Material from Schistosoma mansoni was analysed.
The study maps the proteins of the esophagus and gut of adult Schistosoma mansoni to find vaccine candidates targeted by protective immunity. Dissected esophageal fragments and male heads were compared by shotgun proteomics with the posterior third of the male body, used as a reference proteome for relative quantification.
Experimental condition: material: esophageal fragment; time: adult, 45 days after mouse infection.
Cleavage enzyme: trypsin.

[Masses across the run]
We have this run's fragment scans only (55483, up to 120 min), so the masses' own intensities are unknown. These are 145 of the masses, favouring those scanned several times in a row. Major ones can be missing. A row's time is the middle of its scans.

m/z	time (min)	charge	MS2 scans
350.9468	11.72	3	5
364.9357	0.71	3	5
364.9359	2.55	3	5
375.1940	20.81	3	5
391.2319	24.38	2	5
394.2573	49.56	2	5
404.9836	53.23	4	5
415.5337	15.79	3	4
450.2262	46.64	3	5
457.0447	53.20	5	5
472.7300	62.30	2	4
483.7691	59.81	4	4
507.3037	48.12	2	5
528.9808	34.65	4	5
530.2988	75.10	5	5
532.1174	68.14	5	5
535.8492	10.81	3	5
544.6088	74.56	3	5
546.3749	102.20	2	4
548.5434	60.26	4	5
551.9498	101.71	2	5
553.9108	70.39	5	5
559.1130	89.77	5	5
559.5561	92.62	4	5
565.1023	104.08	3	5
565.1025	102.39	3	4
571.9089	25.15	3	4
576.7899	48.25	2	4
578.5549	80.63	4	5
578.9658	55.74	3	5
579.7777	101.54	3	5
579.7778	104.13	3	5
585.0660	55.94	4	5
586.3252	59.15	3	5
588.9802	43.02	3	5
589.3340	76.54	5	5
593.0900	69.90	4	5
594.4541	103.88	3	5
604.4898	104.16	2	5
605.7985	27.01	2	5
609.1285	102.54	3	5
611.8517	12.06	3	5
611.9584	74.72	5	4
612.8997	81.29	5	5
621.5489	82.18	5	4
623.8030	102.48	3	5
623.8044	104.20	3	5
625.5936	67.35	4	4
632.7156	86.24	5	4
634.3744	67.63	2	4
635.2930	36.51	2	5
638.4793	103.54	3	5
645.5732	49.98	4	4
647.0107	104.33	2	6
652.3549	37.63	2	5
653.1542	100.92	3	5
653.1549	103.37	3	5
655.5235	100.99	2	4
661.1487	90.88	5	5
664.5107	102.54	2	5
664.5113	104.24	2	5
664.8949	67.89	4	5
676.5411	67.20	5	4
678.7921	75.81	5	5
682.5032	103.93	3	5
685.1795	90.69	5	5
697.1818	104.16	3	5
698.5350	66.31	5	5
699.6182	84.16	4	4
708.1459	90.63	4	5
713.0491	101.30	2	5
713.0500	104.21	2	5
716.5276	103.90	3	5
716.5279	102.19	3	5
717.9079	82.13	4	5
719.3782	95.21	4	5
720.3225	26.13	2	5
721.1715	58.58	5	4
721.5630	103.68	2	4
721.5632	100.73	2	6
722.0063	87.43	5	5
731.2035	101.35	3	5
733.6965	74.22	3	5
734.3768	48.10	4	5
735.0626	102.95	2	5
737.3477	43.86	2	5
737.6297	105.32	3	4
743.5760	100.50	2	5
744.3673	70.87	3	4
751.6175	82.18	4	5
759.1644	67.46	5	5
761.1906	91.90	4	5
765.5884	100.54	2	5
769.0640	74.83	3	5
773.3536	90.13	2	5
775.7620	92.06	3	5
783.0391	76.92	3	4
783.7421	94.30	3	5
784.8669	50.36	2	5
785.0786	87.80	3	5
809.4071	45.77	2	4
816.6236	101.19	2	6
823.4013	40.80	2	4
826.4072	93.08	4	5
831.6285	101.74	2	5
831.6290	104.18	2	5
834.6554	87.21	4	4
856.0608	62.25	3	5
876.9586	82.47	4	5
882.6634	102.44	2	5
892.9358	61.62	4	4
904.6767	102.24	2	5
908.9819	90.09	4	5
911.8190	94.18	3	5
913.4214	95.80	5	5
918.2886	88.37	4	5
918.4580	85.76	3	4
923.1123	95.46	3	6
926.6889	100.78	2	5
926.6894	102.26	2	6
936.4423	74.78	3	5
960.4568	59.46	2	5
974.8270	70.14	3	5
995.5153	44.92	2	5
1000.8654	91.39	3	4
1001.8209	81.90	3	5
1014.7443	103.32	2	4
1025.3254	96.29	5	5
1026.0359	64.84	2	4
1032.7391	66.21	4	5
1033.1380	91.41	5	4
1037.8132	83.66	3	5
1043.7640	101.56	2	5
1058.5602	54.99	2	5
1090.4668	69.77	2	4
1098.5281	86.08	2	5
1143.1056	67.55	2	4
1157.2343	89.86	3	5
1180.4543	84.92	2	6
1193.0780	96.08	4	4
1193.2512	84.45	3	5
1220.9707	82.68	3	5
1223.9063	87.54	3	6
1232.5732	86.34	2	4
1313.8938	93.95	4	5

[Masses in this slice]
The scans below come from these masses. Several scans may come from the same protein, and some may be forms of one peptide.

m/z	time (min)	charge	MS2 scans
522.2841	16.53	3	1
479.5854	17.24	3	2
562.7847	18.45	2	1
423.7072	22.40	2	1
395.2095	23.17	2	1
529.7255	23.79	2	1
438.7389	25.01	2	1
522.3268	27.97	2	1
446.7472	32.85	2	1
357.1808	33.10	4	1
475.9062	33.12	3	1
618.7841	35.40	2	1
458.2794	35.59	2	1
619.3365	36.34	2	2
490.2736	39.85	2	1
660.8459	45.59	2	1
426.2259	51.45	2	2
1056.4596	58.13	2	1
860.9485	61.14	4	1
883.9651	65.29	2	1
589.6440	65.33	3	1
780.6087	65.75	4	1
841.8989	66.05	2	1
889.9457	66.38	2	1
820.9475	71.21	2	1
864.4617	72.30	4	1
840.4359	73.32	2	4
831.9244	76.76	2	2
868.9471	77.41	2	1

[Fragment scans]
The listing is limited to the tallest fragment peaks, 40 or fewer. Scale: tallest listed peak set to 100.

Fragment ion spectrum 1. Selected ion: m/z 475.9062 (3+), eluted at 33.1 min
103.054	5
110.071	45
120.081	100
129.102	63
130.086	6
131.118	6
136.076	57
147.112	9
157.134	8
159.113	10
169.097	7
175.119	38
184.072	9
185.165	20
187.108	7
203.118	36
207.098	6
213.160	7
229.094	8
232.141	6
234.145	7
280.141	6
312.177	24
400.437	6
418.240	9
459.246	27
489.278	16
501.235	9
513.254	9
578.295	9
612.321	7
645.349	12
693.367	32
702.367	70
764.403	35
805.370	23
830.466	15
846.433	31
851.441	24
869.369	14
Interpreted peaks: 175.119 y1+ +R, 312.177 y2+ +H, 459.246 y3+ +F, 645.349 y5+ +SV, 702.367 y6+ +G, 830.466 y7+ +K, 229.094 b2+ +NN, 159.113 internal-SV-CO, 169.097 internal-SV-H2O, 187.108 internal-SV, 110.071 Imm-H, 120.081 Imm-F, 136.076 Imm-Y
Interpretation: NNFGYKGSVFHR
Reliability: confident
Other candidates: none
From: Peptidyl-prolyl cis-trans isomerase (Q26565)

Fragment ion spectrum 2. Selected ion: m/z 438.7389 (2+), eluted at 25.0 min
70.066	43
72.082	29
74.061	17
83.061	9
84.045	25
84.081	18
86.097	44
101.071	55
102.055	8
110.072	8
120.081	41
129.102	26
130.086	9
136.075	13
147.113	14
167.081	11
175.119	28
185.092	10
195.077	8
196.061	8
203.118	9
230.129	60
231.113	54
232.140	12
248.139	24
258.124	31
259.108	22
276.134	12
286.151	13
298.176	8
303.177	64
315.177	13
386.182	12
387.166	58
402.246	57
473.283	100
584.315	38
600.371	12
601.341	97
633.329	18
Interpreted peaks: 175.119 y1+ +R, 232.140 y2+ +G, 303.177 y3+ +A, 402.246 y4+ +V, 473.283 y5+ +A, 601.341 y6+ +Q, 276.134 b2+ +QF, 286.151 y3-NH3+, 584.315 y6-NH3+, 258.124 b2-H2O+, 259.108 b2-NH3+, 386.182 b3-H2O+, 387.166 b3-NH3+, 101.071 a1+, 248.139 a2+, 72.082 Imm-V, 84.045 Imm-Q-NH3, 120.081 Imm-F
Interpretation: QFQAVAGR
Reliability: confident
Other candidates: none
From: Putative synaptobrevin (G4V9V4)

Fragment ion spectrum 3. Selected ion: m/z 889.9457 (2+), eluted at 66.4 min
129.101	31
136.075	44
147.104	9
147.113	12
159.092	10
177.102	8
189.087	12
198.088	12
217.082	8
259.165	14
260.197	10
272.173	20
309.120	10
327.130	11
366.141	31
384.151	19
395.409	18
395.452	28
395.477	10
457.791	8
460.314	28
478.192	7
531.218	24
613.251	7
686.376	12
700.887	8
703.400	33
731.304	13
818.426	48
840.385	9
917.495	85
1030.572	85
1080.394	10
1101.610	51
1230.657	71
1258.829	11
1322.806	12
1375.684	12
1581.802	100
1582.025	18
Interpreted peaks: 147.113 y1+ +K, 260.197 y2+ +L, 460.314 y4+ +SL, 703.400 y6+ +QD, 818.426 y7+ +D, 917.495 y8+ +V, 1030.572 y9+ +I, 1101.610 y10+ +A, 1230.657 y11+ +E, 129.101 y1-H2O+, 686.376 y6-NH3+, 327.130 b4-H2O+, 384.151 b5-H2O+, 531.218 b6-H2O+, 731.304 b8-H2O+
Interpretation: EGGTGFEAIVDQDSLLK
Reliability: confident
Other candidates: none
From: Septin (S5XLH6)

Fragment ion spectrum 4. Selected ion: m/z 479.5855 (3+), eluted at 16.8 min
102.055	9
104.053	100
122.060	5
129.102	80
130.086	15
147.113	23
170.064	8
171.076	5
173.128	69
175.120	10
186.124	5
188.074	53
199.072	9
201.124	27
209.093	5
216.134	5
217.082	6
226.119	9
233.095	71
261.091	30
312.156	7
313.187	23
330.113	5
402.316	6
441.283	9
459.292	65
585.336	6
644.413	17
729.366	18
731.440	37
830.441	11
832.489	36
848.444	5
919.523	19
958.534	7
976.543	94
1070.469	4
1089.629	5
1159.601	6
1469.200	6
Interpreted peaks: 147.113 y1+ +K, 459.292 y4+ +PSK, 644.413 y6+ +GK, 731.440 y7+ +S, 832.489 y8+ +T, 919.523 y9+ +S, 976.543 y10+ +G, 1089.629 y11+ +L, 261.091 b2+ +ME, 129.102 y1-H2O+, 130.086 y1-NH3+, 441.283 y4-H2O+, 958.534 y10-H2O+, 330.113 b3-H2O+, 233.095 a2+, 173.128 internal-SL-CO, 186.124 internal-GK, 199.072 internal-ES-H2O, 201.124 internal-SL, 216.134 internal-SK, 217.082 internal-ES, 313.187 internal-KPS, 102.055 Imm-E, 104.053 Imm-M
Interpretation: MESLGSTSGKPSKK
Reliability: confident
Other candidates: none
From: Peptidyl-prolyl cis-trans isomerase (Q26565)

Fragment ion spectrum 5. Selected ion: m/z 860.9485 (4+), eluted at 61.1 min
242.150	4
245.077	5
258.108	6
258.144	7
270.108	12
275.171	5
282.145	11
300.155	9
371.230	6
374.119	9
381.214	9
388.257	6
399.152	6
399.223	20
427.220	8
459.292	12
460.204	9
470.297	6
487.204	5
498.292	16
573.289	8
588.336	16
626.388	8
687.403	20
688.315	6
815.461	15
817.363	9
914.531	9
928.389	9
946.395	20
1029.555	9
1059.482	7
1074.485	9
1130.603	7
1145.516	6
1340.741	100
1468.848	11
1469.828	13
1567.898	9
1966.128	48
Interpreted peaks: 275.171 y2+ +QK, 388.257 y3+ +L, 459.292 y4+ +A, 588.336 y5+ +E, 687.403 y6+ +V, 815.461 y7+ +Q, 914.531 y8+ +V, 1029.555 y9+ +D, 1130.603 y10+ +T, 1340.741 y12+ +PL, 1468.848 y13+ +K, 1567.898 y14+ +V, 1966.128 y18+, 460.204 b4+, 573.289 b5+ +L, 688.315 b6+ +D, 817.363 b7+ +E, 946.395 b8+ +E, 1059.482 b9+ +I, 258.144 y2-NH3+, 371.230 y3-NH3+, 928.389 b8-H2O+, 242.150 internal-LQ, 245.077 internal-DE, 258.108 internal-QE, 282.145 internal-EIG-H2O, 300.155 internal-EIG, 374.119 internal-DEE, 399.223 internal-PTTV, 427.220 internal-PLTD, 487.204 internal-ELDE, 498.292 internal-PTTVV, 626.388 internal-PTTVVK
Interpretation: TTQELDEEIGETEPTTVVKPLTDVQVEALQK
Reliability: fairly confident
Other candidates: none
From: Family C2 unassigned peptidase (C02 family) (A0A3Q0KJ04)

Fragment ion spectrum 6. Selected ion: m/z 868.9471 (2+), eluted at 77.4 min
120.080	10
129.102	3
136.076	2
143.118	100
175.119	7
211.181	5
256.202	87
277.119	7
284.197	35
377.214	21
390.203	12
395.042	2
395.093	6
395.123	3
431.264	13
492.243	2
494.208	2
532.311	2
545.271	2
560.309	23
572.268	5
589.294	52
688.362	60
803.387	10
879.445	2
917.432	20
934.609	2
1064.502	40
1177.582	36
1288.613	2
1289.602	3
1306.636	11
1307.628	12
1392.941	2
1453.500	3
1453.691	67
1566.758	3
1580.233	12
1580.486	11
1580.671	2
Interpreted peaks: 175.119 y1+ +R, 377.214 y3+ +TT, 492.243 y4+ +D, 589.294 y5+ +P, 688.362 y6+ +V, 803.387 y7+ +D, 917.432 y8+ +N, 1064.502 y9+ +F, 1177.582 y10+ +L, 1306.636 y11+ +E, 1453.691 y12+ +F, 284.197 b2+ +[+57.0215]-II, 431.264 b3+ +F, 560.309 b4+ +E, 572.268 y5-NH3+, 1288.613 y11-H2O+, 1289.602 y11-NH3+, 143.118 a1+, 256.202 a2+, 532.311 a4+, 277.119 internal-FE, 390.203 internal-IFE, 120.080 Imm-F, 1307.628 y11+ iso1
Interpretation: [+57.0215]-IIFELFNDVPDTTR
Reliability: leaning
Other candidates: none
From: Peptidyl-prolyl cis-trans isomerase (Q26565), if the peptide is right

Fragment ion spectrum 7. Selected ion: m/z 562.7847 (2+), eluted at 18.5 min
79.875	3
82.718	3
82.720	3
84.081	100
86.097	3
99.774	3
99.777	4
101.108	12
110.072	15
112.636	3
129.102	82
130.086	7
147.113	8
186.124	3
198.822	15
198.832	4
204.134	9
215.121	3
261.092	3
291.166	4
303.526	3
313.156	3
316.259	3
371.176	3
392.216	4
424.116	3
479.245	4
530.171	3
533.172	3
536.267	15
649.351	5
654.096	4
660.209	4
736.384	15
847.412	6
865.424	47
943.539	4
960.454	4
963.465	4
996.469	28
Interpreted peaks: 147.113 y1+ +K, 204.134 y2+ +G, 291.166 y3+ +S, 392.216 y4+ +T, 479.245 y5+ +S, 536.267 y6+ +G, 649.351 y7+ +L, 736.384 y8+ +S, 865.424 y9+ +E, 996.469 y10+ +M, 129.102 y1-H2O+, 130.086 y1-NH3+, 186.124 y2-H2O+, 847.412 y9-H2O+, 371.176 b3-H2O+, 960.454 b10-H2O+, 101.108 a1+, 84.081 Imm-K-NH3, 86.097 Imm-L/I
Interpretation: KMESLGSTSGK
Reliability: confident
Other candidates: none
From: Peptidyl-prolyl cis-trans isomerase (Q26565)

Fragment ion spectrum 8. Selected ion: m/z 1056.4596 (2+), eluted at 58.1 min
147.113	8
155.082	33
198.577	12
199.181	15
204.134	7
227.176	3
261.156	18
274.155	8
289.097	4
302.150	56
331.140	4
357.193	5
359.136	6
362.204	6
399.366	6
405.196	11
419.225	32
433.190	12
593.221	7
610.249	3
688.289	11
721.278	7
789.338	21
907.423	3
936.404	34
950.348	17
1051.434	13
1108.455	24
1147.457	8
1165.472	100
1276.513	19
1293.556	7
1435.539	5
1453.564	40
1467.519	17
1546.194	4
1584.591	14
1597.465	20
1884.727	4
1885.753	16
Interpreted peaks: 147.113 y1+ +K, 204.134 y2+ +G, 261.156 y3+ +G, 362.204 y4+ +T, 419.225 y5+ +G, 688.289 y8+ +N[-17.0265]GD, 789.338 y9+ +T, 936.404 y10+ +F, 1051.434 y11+ +D, 1108.455 y12+ +G, 1165.472 y13+ +G, 1453.564 y15+ +C[+57.0215]Q, 1885.753 y19+, 227.176 b2+ +II, 1147.457 y13-H2O+, 1276.513 y14-NH3+, 199.181 a2+, 155.082 internal-PG, 289.097 internal-C[+57.0215]Q, 302.150 internal-PGF, 433.190 internal-PGFM, 593.221 internal-PGFMC[+57.0215], 721.278 internal-PGFMC[+57.0215]Q
Interpretation: IIPGFMC[+57.0215]QGGDFTN[-17.0265]GDGTGGK
Reliability: leaning
Other candidates: none
From: Peptidyl-prolyl cis-trans isomerase (Q26565), if the peptide is right

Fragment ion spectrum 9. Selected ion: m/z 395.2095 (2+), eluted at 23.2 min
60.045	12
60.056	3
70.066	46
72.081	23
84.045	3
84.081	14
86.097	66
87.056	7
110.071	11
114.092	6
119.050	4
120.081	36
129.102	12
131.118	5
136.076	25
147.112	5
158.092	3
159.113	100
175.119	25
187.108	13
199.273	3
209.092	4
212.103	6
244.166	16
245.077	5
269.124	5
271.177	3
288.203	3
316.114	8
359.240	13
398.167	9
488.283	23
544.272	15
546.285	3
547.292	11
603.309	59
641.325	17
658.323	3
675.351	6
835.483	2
Interpreted peaks: 175.119 y1+ +R, 288.203 y2+ +I, 359.240 y3+ +A, 488.283 y4+ +E, 603.309 y5+ +D, 187.108 b2+ +SV, 158.092 y1-NH3+, 271.177 y2-NH3+, 60.045 a1+, 159.113 a2+, 245.077 internal-DE, 316.114 internal-DEA, 72.081 Imm-V, 84.045 Imm-E-H2O, 86.097 Imm-L/I
Interpretation: SVDEAIR
Reliability: confident
Other candidates: none
From: Thioredoxin peroxidase (TPx-2, Q9Y0D3)

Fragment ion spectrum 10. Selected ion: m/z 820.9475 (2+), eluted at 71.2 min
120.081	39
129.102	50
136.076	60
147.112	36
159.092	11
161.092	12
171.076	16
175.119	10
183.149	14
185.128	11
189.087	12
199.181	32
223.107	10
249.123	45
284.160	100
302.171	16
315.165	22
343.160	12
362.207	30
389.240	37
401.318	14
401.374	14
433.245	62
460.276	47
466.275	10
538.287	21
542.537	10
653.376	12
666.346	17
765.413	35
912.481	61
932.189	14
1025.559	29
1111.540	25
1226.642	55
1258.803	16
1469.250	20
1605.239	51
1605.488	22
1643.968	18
Interpreted peaks: 147.112 y1+ +K, 538.287 y4+ +DLY, 666.346 y5+ +Q, 765.413 y6+ +V, 912.481 y7+ +F, 1025.559 y8+ +L, 1226.642 y10+ +NS, 189.087 b2+ +ST, 302.171 b3+ +L, 129.102 y1-H2O+, 171.076 b2-H2O+, 284.160 b3-H2O+, 161.092 a2+, 315.165 internal-INS, 343.160 internal-VQD, 120.081 Imm-F, 136.076 Imm-Y
Interpretation: STLINSLFVQDLYK
Reliability: confident
Other candidates: none
From: Septin (S5XLH6)

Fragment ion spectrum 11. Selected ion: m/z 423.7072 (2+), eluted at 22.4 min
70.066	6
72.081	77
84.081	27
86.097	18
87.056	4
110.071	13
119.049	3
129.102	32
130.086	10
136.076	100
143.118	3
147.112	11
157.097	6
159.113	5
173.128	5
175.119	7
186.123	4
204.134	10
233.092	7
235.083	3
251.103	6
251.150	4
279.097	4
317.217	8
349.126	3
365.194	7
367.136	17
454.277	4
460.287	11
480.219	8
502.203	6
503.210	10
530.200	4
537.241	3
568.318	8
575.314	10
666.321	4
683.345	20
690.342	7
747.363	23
Interpreted peaks: 147.112 y1+ +K, 251.150 b2+ +HL, 365.194 b3+ +N, 480.219 b4+ +D, 537.241 b5+ +G, 129.102 y1-H2O+, 130.086 y1-NH3+, 84.081 Imm-K-NH3, 86.097 Imm-L/I, 87.056 Imm-N, 110.071 Imm-H, 136.076 Imm-Y
Interpretation: HLNDGYK
Reliability: confident
Other candidates: none
From: Autophagy protein 5 (A0A3Q0KMH8)
Further peaks fit a co-eluting peptide: VGDDATLR (2+), giving 157.097 b2+, 175.119 y1+, 460.287 y4+, 575.314 y5+, 690.342 y6+, 747.363 y7+

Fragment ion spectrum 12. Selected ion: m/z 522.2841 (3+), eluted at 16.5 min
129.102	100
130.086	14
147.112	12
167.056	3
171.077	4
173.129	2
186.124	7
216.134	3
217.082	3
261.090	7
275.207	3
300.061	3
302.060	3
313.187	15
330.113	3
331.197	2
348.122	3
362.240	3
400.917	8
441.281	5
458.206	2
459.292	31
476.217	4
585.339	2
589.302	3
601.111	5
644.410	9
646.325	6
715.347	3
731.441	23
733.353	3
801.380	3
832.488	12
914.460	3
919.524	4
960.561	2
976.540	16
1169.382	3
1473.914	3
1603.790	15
Relative to scan 4, the neutral mass is about 128.10 Da heavier. Recurring here: that scan's y1+, y4+, y6+, y7+, y8+, y9+ and y10+.
Interpreted peaks: 147.112 y1+ +K, 275.207 y2+ +K, 362.240 y3+ +S, 459.292 y4+ +P, 644.410 y6+ +GK, 731.441 y7+ +S, 832.488 y8+ +T, 919.524 y9+ +S, 976.540 y10+ +G, 476.217 b4+, 589.302 b5+ +L, 646.325 b6+ +G, 733.353 b7+ +S, 129.102 y1-H2O+, 130.086 y1-NH3+, 441.281 y4-H2O+, 458.206 b4-H2O+, 715.347 b7-H2O+, 186.124 internal-GK, 216.134 internal-SK, 217.082 internal-ES, 261.090 internal-ME, 313.187 internal-KPS, 330.113 internal-MES-H2O, 348.122 internal-MES
Interpretation: KMESLGSTSGKPSKK
Reliability: confident
Other candidates: none
From: Peptidyl-prolyl cis-trans isomerase (Q26565)

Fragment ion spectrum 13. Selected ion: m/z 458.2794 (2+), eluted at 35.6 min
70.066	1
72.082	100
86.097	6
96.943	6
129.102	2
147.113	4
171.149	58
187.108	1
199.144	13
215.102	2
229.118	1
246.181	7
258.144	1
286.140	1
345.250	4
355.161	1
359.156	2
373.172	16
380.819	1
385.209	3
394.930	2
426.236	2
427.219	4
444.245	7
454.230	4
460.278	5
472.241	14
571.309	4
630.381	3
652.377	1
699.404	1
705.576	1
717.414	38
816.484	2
Interpreted peaks: 147.113 y1+ +K, 246.181 y2+ +V, 345.250 y3+ +V, 460.278 y4+ +D, 630.381 y6+ +GI, 717.414 y7+ +S, 816.484 y8+ +V, 199.144 b2+ +VV, 571.309 b6+, 129.102 y1-H2O+, 699.404 y7-H2O+, 171.149 a2+, 187.108 internal-VS, 215.102 internal-DV, 229.118 internal-ID, 258.144 internal-SGI, 286.140 internal-GID, 373.172 internal-SGID, 385.209 internal-GIDV, 72.082 Imm-V, 86.097 Imm-L/I
Interpretation: VVSGIDVVK
Reliability: confident
Other candidates: none
From: Peptidyl-prolyl cis-trans isomerase (Q26565)

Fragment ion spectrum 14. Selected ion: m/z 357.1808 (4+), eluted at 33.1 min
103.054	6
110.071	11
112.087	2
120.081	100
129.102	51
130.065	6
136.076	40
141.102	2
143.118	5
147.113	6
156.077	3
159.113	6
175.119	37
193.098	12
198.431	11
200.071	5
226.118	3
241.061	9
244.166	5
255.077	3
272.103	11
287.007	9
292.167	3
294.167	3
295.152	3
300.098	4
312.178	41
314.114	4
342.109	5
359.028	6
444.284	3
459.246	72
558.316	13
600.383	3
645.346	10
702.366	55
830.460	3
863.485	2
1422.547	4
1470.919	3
Same neutral mass as scan 1, in a different charge state and at about the same time. The peaks in common include scan 1's y1+, y2+, y3+, y5+, y6+ and y7+.
Interpreted peaks: 175.119 y1+ +R, 312.178 y2+ +H, 459.246 y3+ +F, 558.316 y4+ +V, 645.346 y5+ +S, 702.366 y6+ +G, 830.460 y7+ +K, 294.167 y2-H2O+, 295.152 y2-NH3+, 292.167 internal-YK, 110.071 Imm-H, 112.087 Imm-R-NH3, 120.081 Imm-F, 136.076 Imm-Y
Interpretation: NNFGYKGSVFHR
Reliability: confident
Other candidates: none
From: Peptidyl-prolyl cis-trans isomerase (Q26565)

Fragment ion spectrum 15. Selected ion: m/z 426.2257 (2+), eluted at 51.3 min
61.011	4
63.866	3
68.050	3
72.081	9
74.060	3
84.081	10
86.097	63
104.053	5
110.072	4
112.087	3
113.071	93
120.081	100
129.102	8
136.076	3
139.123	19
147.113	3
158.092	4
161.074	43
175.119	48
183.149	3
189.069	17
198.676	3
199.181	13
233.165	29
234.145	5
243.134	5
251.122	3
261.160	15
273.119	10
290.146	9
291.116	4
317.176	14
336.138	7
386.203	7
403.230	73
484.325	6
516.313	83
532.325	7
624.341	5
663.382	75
Interpreted peaks: 175.119 y1+ +R, 290.146 y2+ +D, 403.230 y3+ +I, 516.313 y4+ +L, 663.382 y5+ +F, 189.069 b2+ +GM, 336.138 b3+ +F, 158.092 y1-NH3+, 273.119 y2-NH3+, 386.203 y3-NH3+, 161.074 a2+, 233.165 internal-FL-CO, 261.160 internal-FL, 86.097 Imm-L/I, 104.053 Imm-M, 112.087 Imm-R-NH3, 120.081 Imm-F
Interpretation: GMFLIDR
Reliability: confident
Other candidates: none
From: Thioredoxin peroxidase (TPx-2, Q9Y0D3)

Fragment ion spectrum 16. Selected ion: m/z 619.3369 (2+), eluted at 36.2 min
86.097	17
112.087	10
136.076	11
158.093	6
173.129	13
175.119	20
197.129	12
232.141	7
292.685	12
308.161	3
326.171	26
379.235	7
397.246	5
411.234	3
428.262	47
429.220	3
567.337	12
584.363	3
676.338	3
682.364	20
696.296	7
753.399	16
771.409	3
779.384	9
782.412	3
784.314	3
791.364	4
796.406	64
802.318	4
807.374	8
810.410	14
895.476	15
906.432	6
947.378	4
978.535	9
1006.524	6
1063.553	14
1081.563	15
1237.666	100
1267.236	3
Interpreted peaks: 175.119 y1+ +R, 232.141 y2+ +G, 428.262 y4+ +PV, 584.363 y5+ +R, 292.685 y5++, 326.171 b3+ +[-17.0265]-QIT, 810.410 b7+, 1006.524 b9+ +PV, 1063.553 b10+ +G, 158.093 y1-NH3+, 411.234 y4-NH3+, 567.337 y5-NH3+, 682.364 y6-NH3+, 796.406 y7-NH3+, 895.476 y8-NH3+, 308.161 b3-H2O+, 197.129 a2+, 782.412 a7+, 978.535 a9+, 1237.666 parent+, 86.097 Imm-L/I, 112.087 Imm-R-NH3
Interpretation: [-17.0265]-QITVNDRPVGR
Reliability: confident
Other candidates: none
From: Thioredoxin peroxidase (TPx-2, Q9Y0D3)

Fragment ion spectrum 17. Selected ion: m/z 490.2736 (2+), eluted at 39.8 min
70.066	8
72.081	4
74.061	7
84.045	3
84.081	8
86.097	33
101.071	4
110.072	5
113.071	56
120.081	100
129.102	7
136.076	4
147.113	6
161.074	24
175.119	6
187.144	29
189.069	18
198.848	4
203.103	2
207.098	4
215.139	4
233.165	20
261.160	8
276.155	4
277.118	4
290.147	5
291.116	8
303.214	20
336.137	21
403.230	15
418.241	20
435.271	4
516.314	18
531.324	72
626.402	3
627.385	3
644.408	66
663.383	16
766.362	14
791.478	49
Relative to scan 15, the neutral mass is about 128.10 Da heavier. Shared peaks include that scan's b2+ and b3+. Moved by the same mass: scan 15's y1+ to 303.214 (y2+ here), y2+ to 418.241 (y3+ here), y3+ to 531.324 (y4+ here), y4+ to 644.408 (y5+ here), y5+ to 791.478 (y6+ here).
Interpreted peaks: 147.113 y1+ +K, 303.214 y2+ +R, 418.241 y3+ +D, 531.324 y4+ +I, 644.408 y5+ +L, 791.478 y6+ +F, 189.069 b2+ +GM, 336.137 b3+ +F, 129.102 y1-H2O+, 626.402 y5-H2O+, 627.385 y5-NH3+, 161.074 a2+, 233.165 internal-FL-CO, 261.160 internal-FL, 84.081 Imm-K-NH3, 86.097 Imm-L/I, 120.081 Imm-F
Interpretation: GMFLIDRK
Reliability: confident
Other candidates: none
From: Thioredoxin peroxidase (TPx-2, Q9Y0D3)

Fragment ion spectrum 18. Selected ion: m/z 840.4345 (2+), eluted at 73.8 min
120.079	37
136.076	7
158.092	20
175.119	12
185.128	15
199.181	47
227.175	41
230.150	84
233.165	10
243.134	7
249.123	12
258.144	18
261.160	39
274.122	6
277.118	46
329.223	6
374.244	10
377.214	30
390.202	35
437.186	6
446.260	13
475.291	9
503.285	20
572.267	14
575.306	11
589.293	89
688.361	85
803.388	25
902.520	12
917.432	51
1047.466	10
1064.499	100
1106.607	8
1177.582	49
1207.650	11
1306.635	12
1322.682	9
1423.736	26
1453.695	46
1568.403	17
Interpreted peaks: 175.119 y1+ +R, 377.214 y3+ +TT, 589.293 y5+ +PD, 688.361 y6+ +V, 803.388 y7+ +D, 917.432 y8+ +N, 1064.499 y9+ +F, 1177.582 y10+ +L, 1306.635 y11+ +E, 1453.695 y12+ +F, 227.175 b2+ +II, 374.244 b3+ +F, 503.285 b4+ +E, 158.092 y1-NH3+, 572.267 y5-NH3+, 1047.466 y9-NH3+, 199.181 a2+, 475.291 a4+, 233.165 internal-IF-CO, 243.134 internal-EL, 249.123 internal-FE-CO, 261.160 internal-IF, 277.118 internal-FE, 390.202 internal-IFE, 120.079 Imm-F
Interpretation: IIFELFNDVPDTTR
Reliability: confident
Other candidates: none
From: Peptidyl-prolyl cis-trans isomerase (Q26565)

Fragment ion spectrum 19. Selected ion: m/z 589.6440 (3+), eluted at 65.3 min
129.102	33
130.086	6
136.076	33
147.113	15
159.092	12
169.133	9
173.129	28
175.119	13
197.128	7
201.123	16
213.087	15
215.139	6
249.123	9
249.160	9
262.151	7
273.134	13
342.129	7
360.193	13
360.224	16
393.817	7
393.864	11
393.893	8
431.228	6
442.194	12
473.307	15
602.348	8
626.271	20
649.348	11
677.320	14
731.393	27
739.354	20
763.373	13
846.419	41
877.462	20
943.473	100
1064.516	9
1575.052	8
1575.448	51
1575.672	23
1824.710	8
Interpreted peaks: 147.113 y1+ +K, 360.224 y4+ +GGV, 473.307 y5+ +L, 602.348 y6+ +E, 731.393 y7+ +E, 846.419 y8+ +D, 943.473 y9+ +P, 201.123 b2+ +TV, 129.102 y1-H2O+, 130.086 y1-NH3+, 173.129 a2+, 169.133 internal-VP-CO, 197.128 internal-VP, 213.087 internal-PD, 215.139 internal-LT, 249.123 internal-TF, 342.129 internal-PDE, 136.076 Imm-Y
Interpretation: TVYLTFVPDEELGGVK
Reliability: confident
Other candidates: none
From: N-acyl-aliphatic-L-amino acid amidohydrolase (C4Q2I8)

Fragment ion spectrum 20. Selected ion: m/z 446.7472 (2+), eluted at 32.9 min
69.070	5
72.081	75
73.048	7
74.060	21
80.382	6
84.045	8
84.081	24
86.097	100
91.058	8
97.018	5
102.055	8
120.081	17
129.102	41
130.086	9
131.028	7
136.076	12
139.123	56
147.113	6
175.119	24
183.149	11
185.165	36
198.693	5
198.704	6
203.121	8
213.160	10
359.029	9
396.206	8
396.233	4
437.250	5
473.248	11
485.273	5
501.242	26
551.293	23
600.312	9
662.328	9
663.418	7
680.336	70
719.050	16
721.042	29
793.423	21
Interpreted peaks: 175.119 y1+ +R, 437.250 y3+ +YV, 551.293 y4+ +N, 680.336 y5+ +E, 793.423 y6+ +L, 213.160 b2+ +VL, 662.328 y5-H2O+, 185.165 a2+, 72.081 Imm-V, 84.045 Imm-E-H2O, 86.097 Imm-L/I, 102.055 Imm-E, 136.076 Imm-Y
Interpretation: VLENYVR
Reliability: confident
Other candidates: none
From: dTMP kinase (G4VDI4)

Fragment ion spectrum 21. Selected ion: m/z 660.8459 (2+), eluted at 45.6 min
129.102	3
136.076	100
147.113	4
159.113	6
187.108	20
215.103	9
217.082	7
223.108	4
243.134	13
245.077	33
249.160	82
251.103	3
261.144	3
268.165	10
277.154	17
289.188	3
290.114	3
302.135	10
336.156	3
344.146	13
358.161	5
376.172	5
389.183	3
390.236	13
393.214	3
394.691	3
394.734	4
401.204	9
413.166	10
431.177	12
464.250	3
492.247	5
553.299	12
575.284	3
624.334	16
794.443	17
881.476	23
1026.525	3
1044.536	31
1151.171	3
Interpreted peaks: 147.113 y1+ +K, 289.188 y3+ +AA, 390.236 y4+ +T, 553.299 y5+ +Y, 624.334 y6+ +A, 794.443 y8+ +GI, 881.476 y9+ +S, 1044.536 y10+ +Y, 277.154 b2+ +YI, 129.102 y1-H2O+, 1026.525 y10-H2O+, 249.160 a2+, 223.108 internal-YS-CO, 251.103 internal-YS, 336.156 internal-AYT, 136.076 Imm-Y
Interpretation: YIYSGIAYTAAK
Reliability: confident
Other candidates: none
From: dTMP kinase (G4VDI4)

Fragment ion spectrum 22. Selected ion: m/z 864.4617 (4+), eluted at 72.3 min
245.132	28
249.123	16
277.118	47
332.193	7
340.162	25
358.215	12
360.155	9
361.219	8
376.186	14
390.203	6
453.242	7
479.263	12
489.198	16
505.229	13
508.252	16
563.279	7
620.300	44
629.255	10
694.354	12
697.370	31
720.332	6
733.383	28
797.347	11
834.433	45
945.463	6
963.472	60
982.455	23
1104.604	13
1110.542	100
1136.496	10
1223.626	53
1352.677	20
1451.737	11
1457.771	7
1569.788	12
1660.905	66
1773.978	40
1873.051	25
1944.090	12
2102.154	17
Interpreted peaks: 332.193 y3+ +QGK, 479.263 y4+ +F, 694.354 y6+ +SQ, 1104.604 y10+, 1660.905 y15+, 1773.978 y16+ +I, 1873.051 y17+ +V, 1944.090 y18+ +A, 2102.154 y20+ +GT, 245.132 b2+ +ML, 358.215 b3+ +L, 697.370 b6+ +PNQ, 340.162 internal-PNQ, 360.155 internal-PDF, 453.242 internal-LPNQ, 489.198 internal-PDFE, 508.252 internal-PNQPA
Interpretation: MLLPNQPAPDFEGTAVIGTELRPISLSQFQGK
Reliability: fairly confident
Other candidates: none
From: Thioredoxin peroxidase (TPx-2, Q9Y0D3)

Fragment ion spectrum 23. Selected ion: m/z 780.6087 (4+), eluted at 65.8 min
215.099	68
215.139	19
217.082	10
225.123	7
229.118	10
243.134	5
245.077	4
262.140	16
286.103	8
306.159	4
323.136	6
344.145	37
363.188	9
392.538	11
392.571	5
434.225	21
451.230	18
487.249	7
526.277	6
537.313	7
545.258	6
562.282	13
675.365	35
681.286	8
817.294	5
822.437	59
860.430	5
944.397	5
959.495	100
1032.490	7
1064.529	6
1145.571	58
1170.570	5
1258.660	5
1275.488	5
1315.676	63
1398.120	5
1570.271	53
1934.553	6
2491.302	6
Interpreted peaks: 262.140 y2+ +DK, 363.188 y3+ +T, 434.225 y4+ +A, 562.282 y5+ +Q, 675.365 y6+ +I, 822.437 y7+ +F, 959.495 y8+ +H, 1145.571 y9+ +W, 1258.660 y10+ +L, 1315.676 y11+ +G, 344.145 b3+ +DVE, 545.258 y5-NH3+, 215.139 internal-EL-CO, 217.082 internal-TD, 225.123 internal-EL-H2O, 229.118 internal-VE, 243.134 internal-EL, 245.077 internal-DE, 526.277 internal-HFIQ
Interpretation: DVELDNKDNDDETDSVGLWHFIQATDK
Reliability: fairly confident
Other candidates: none
From: dTMP kinase (G4VDI4)

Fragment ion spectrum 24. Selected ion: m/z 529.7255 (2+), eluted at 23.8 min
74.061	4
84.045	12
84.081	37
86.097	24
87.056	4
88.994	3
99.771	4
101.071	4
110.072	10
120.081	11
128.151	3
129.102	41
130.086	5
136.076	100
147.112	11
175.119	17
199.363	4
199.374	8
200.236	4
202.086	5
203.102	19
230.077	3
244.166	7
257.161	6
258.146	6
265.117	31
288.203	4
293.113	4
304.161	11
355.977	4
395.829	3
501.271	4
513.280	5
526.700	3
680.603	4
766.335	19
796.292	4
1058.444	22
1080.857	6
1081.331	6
Interpreted peaks: nothing assigned
Interpretation: no confident match

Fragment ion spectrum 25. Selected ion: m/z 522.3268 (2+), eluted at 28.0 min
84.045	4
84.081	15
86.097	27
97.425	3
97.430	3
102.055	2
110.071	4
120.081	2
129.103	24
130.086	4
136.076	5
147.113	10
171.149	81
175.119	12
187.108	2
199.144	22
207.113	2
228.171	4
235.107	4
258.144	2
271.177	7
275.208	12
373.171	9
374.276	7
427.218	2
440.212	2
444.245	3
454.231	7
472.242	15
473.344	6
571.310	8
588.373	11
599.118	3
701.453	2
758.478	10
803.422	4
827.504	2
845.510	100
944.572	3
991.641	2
Against scan 13, the neutral mass is about 128.09 Da heavier. The peaks in common include scan 13's b2+, b6+ and y1+. Shifted by that mass: that scan's y2+ to 374.276 (y3+ here), y3+ to 473.344 (y4+ here), y4+ to 588.373 (y5+ here), y6+ to 758.478 (y7+ here), y7+ to 845.510 (y8+ here).
Interpreted peaks: 147.113 y1+ +K, 275.208 y2+ +K, 374.276 y3+ +V, 473.344 y4+ +V, 588.373 y5+ +D, 701.453 y6+ +I, 758.478 y7+ +G, 845.510 y8+ +S, 944.572 y9+ +V, 199.144 b2+ +VV, 571.310 b6+, 129.103 y1-H2O+, 130.086 y1-NH3+, 827.504 y8-H2O+, 171.149 a2+, 187.108 internal-VS, 228.171 internal-VK, 258.144 internal-SGI, 373.171 internal-SGID, 84.081 Imm-K-NH3, 86.097 Imm-L/I
Interpretation: VVSGIDVVKK
Reliability: confident
Other candidates: none
From: Peptidyl-prolyl cis-trans isomerase (Q26565)

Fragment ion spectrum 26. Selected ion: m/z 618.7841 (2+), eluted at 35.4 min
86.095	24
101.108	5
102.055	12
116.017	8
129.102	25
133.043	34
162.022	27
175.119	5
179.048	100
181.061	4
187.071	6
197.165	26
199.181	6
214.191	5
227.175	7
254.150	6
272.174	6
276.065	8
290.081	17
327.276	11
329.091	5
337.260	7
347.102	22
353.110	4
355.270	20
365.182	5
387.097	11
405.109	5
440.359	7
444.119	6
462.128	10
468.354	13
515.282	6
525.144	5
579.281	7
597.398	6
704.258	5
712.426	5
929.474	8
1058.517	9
Interpreted peaks: 179.048 y1+ +C[+57.0215], 525.144 y4+ +C[+57.0215]GE, 355.270 b3+ +KII, 468.354 b4+ +I, 597.398 b5+ +E, 712.426 b6+ +D, 929.474 b8+ +C[+57.0215]G, 1058.517 b9+ +E, 290.081 y2-H2O+, 347.102 y3-H2O+, 337.260 b3-H2O+, 101.108 a1+, 214.191 a2+, 327.276 a3+, 440.359 a4+, 187.071 internal-GE, 199.181 internal-II-CO, 227.175 internal-II, 276.065 internal-DC[+57.0215], 387.097 internal-EDC[+57.0215]-H2O, 405.109 internal-EDC[+57.0215], 462.128 internal-EDC[+57.0215]G, 86.095 Imm-L/I, 102.055 Imm-E, 133.043 Imm-C(cam)
Interpretation: KIIIEDC[+57.0215]GEC[+57.0215]
Reliability: confident
Other candidates: none
From: Peptidyl-prolyl cis-trans isomerase (Q26565)

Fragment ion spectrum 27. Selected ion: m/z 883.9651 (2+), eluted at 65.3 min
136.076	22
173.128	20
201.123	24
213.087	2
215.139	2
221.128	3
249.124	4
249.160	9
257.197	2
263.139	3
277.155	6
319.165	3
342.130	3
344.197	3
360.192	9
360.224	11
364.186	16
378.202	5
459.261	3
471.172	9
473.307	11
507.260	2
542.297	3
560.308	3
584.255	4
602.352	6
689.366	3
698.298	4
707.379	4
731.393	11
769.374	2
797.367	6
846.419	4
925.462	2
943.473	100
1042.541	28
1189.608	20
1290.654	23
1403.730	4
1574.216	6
Same neutral mass as scan 19, at another charge and at about the same time. Recurring here: that scan's b2+, y4+, y5+, y6+, y7+, y8+ and y9+.
Interpreted peaks: 360.224 y4+, 473.307 y5+ +L, 602.352 y6+ +E, 731.393 y7+ +E, 846.419 y8+ +D, 943.473 y9+ +P, 1042.541 y10+ +V, 1189.608 y11+ +F, 1290.654 y12+ +T, 1403.730 y13+ +L, 201.123 b2+ +TV, 364.186 b3+ +Y, 925.462 y9-H2O+, 459.261 b4-H2O+, 560.308 b5-H2O+, 707.379 b6-H2O+, 173.128 a2+, 213.087 internal-PD, 215.139 internal-LT, 221.128 internal-TF-CO, 249.124 internal-TF, 249.160 internal-YL-CO, 263.139 internal-VY, 277.155 internal-YL, 342.130 internal-PDE, 344.197 internal-FVP, 360.192 internal-YLT-H2O, 378.202 internal-YLT, 471.172 internal-PDEE, 584.255 internal-PDEEL, 136.076 Imm-Y
Interpretation: TVYLTFVPDEELGGVK
Reliability: confident
Other candidates: none
From: N-acyl-aliphatic-L-amino acid amidohydrolase (C4Q2I8)

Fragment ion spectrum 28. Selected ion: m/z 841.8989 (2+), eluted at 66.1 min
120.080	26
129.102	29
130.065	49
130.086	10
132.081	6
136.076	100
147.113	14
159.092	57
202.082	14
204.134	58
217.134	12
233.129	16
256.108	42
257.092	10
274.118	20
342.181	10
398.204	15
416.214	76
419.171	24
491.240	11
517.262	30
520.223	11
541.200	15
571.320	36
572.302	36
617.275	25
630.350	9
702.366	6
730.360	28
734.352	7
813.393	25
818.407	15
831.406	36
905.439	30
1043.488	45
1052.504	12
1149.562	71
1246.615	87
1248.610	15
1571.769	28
Interpreted peaks: 147.113 y1+ +K, 204.134 y2+ +G, 416.214 y4+ +PD, 517.262 y5+ +T, 630.350 y6+ +I, 818.407 y8+ +GM, 905.439 y9+ +S, 1052.504 y10+ +F, 1149.562 y11+ +P, 1246.615 y12+ +P, 274.118 b2+ +WS, 129.102 y1-H2O+, 130.086 y1-NH3+, 398.204 y4-H2O+, 256.108 b2-H2O+, 419.171 b3-H2O+, 342.181 internal-PPF, 520.223 internal-PFSGM, 617.275 internal-PPFSGM, 120.080 Imm-F, 136.076 Imm-Y, 159.092 Imm-W
Interpretation: WSYPPFSGMITPDGK
Reliability: confident
Other candidates: none
From: N-acyl-aliphatic-L-amino acid amidohydrolase (C4Q2I8)

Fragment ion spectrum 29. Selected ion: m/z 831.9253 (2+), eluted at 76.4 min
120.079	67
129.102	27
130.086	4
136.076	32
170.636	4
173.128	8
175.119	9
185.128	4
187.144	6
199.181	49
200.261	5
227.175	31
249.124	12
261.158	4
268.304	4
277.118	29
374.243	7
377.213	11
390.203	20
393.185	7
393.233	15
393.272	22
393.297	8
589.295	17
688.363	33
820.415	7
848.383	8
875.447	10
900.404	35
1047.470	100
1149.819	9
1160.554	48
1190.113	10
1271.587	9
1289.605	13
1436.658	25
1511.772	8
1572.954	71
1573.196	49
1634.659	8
Relative to scan 18, this peptide measures about 17.02 Da lighter. Shared peaks include that scan's b2+, b3+, y1+, y3+, y5+ and y6+. Moved by the same mass: scan 18's y8+ to 900.404, y9+ to 1047.470, y10+ to 1160.554, y11+ to 1289.605, y12+ to 1436.658.
Interpreted peaks: 175.119 y1+ +R, 377.213 y3+ +TT, 589.295 y5+ +PD, 688.363 y6+ +V, 900.404 y8+ +N[-17.0265]D, 1047.470 y9+ +F, 1160.554 y10+ +L, 1289.605 y11+ +E, 1436.658 y12+ +F, 227.175 b2+ +II, 374.243 b3+ +F, 1271.587 y11-H2O+, 199.181 a2+, 249.124 internal-FE-CO, 261.158 internal-IF, 277.118 internal-FE, 390.203 internal-IFE, 120.079 Imm-F
Interpretation: IIFELFN[-17.0265]DVPDTTR
Reliability: leaning
Other candidates: none
From: Peptidyl-prolyl cis-trans isomerase (Q26565), if the peptide is right

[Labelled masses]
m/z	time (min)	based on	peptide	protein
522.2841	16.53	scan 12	KMESLGSTSGKPSKK	Peptidyl-prolyl cis-trans isomerase (Q26565)
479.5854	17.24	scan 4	MESLGSTSGKPSKK	Peptidyl-prolyl cis-trans isomerase (Q26565)
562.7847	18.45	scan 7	KMESLGSTSGK	Peptidyl-prolyl cis-trans isomerase (Q26565)
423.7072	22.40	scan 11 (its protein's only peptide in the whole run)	HLNDGYK	Autophagy protein 5 (A0A3Q0KMH8) (rests on one peptide)
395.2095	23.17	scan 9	SVDEAIR	TPx-2
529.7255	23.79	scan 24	unknown	-
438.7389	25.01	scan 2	QFQAVAGR	Putative synaptobrevin (G4V9V4)
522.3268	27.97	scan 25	VVSGIDVVKK	Peptidyl-prolyl cis-trans isomerase (Q26565)
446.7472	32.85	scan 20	VLENYVR	dTMP kinase (G4VDI4)
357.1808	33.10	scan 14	NNFGYKGSVFHR	Peptidyl-prolyl cis-trans isomerase (Q26565)
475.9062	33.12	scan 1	NNFGYKGSVFHR	Peptidyl-prolyl cis-trans isomerase (Q26565)
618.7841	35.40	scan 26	KIIIEDC[+57.0215]GEC[+57.0215]	Peptidyl-prolyl cis-trans isomerase (Q26565)
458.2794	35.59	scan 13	VVSGIDVVK	Peptidyl-prolyl cis-trans isomerase (Q26565)
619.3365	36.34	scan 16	[-17.0265]-QITVNDRPVGR	TPx-2
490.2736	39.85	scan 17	GMFLIDRK	TPx-2
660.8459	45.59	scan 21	YIYSGIAYTAAK	dTMP kinase (G4VDI4)
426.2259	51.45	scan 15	GMFLIDR	TPx-2
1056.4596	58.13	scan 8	IIPGFMC[+57.0215]QGGDFTN[-17.0265]GDGTGGK (uncertain)	Peptidyl-prolyl cis-trans isomerase (Q26565), if the peptide is right
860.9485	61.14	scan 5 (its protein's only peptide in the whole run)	TTQELDEEIGETEPTTVVKPLTDVQVEALQK	Family C2 unassigned peptidase (C02 family) (A0A3Q0KJ04) (rests on one peptide)
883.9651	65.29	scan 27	TVYLTFVPDEELGGVK	N-acyl-aliphatic-L-amino acid amidohydrolase (C4Q2I8)
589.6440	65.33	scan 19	TVYLTFVPDEELGGVK	N-acyl-aliphatic-L-amino acid amidohydrolase (C4Q2I8)
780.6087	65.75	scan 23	DVELDNKDNDDETDSVGLWHFIQATDK	dTMP kinase (G4VDI4)
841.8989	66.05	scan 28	WSYPPFSGMITPDGK	N-acyl-aliphatic-L-amino acid amidohydrolase (C4Q2I8)
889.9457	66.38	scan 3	EGGTGFEAIVDQDSLLK	Septin (S5XLH6)
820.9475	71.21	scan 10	STLINSLFVQDLYK	Septin (S5XLH6)
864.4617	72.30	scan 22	MLLPNQPAPDFEGTAVIGTELRPISLSQFQGK	TPx-2
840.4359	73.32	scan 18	IIFELFNDVPDTTR	Peptidyl-prolyl cis-trans isomerase (Q26565)
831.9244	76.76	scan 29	IIFELFN[-17.0265]DVPDTTR (uncertain)	Peptidyl-prolyl cis-trans isomerase (Q26565), if the peptide is right
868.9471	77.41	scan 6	[+57.0215]-IIFELFNDVPDTTR (uncertain)	Peptidyl-prolyl cis-trans isomerase (Q26565), if the peptide is right

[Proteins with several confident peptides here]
- Scans 1, 4, 7, 12, 13, 14, 18, 25 and 26: 8 peptides of Peptidyl-prolyl cis-trans isomerase (Q26565). These scans cover residues 19-32, 42-53 and 129-161 of its 161 residues. Scans 6, 8 and 29 may belong here too.
- Scans 3 and 10: 2 peptides of Septin (S5XLH6). These scans cover residues 99-112 and 380-396 of its 450 residues.
- Scans 9, 15, 16, 17 and 22: 5 peptides of Thioredoxin peroxidase (TPx-2, Q9Y0D3). These scans cover residues 1-32, 124-131 and 136-153 of its 194 residues.
- Scans 19, 27 and 28: 2 peptides of N-acyl-aliphatic-L-amino acid amidohydrolase (C4Q2I8). These scans cover residues 92-106 and 140-155 of its 429 residues.
- Scans 20, 21 and 23: 3 peptides of dTMP kinase (G4VDI4). These scans cover residues 101-112, 166-172 and 176-202 of its 235 residues.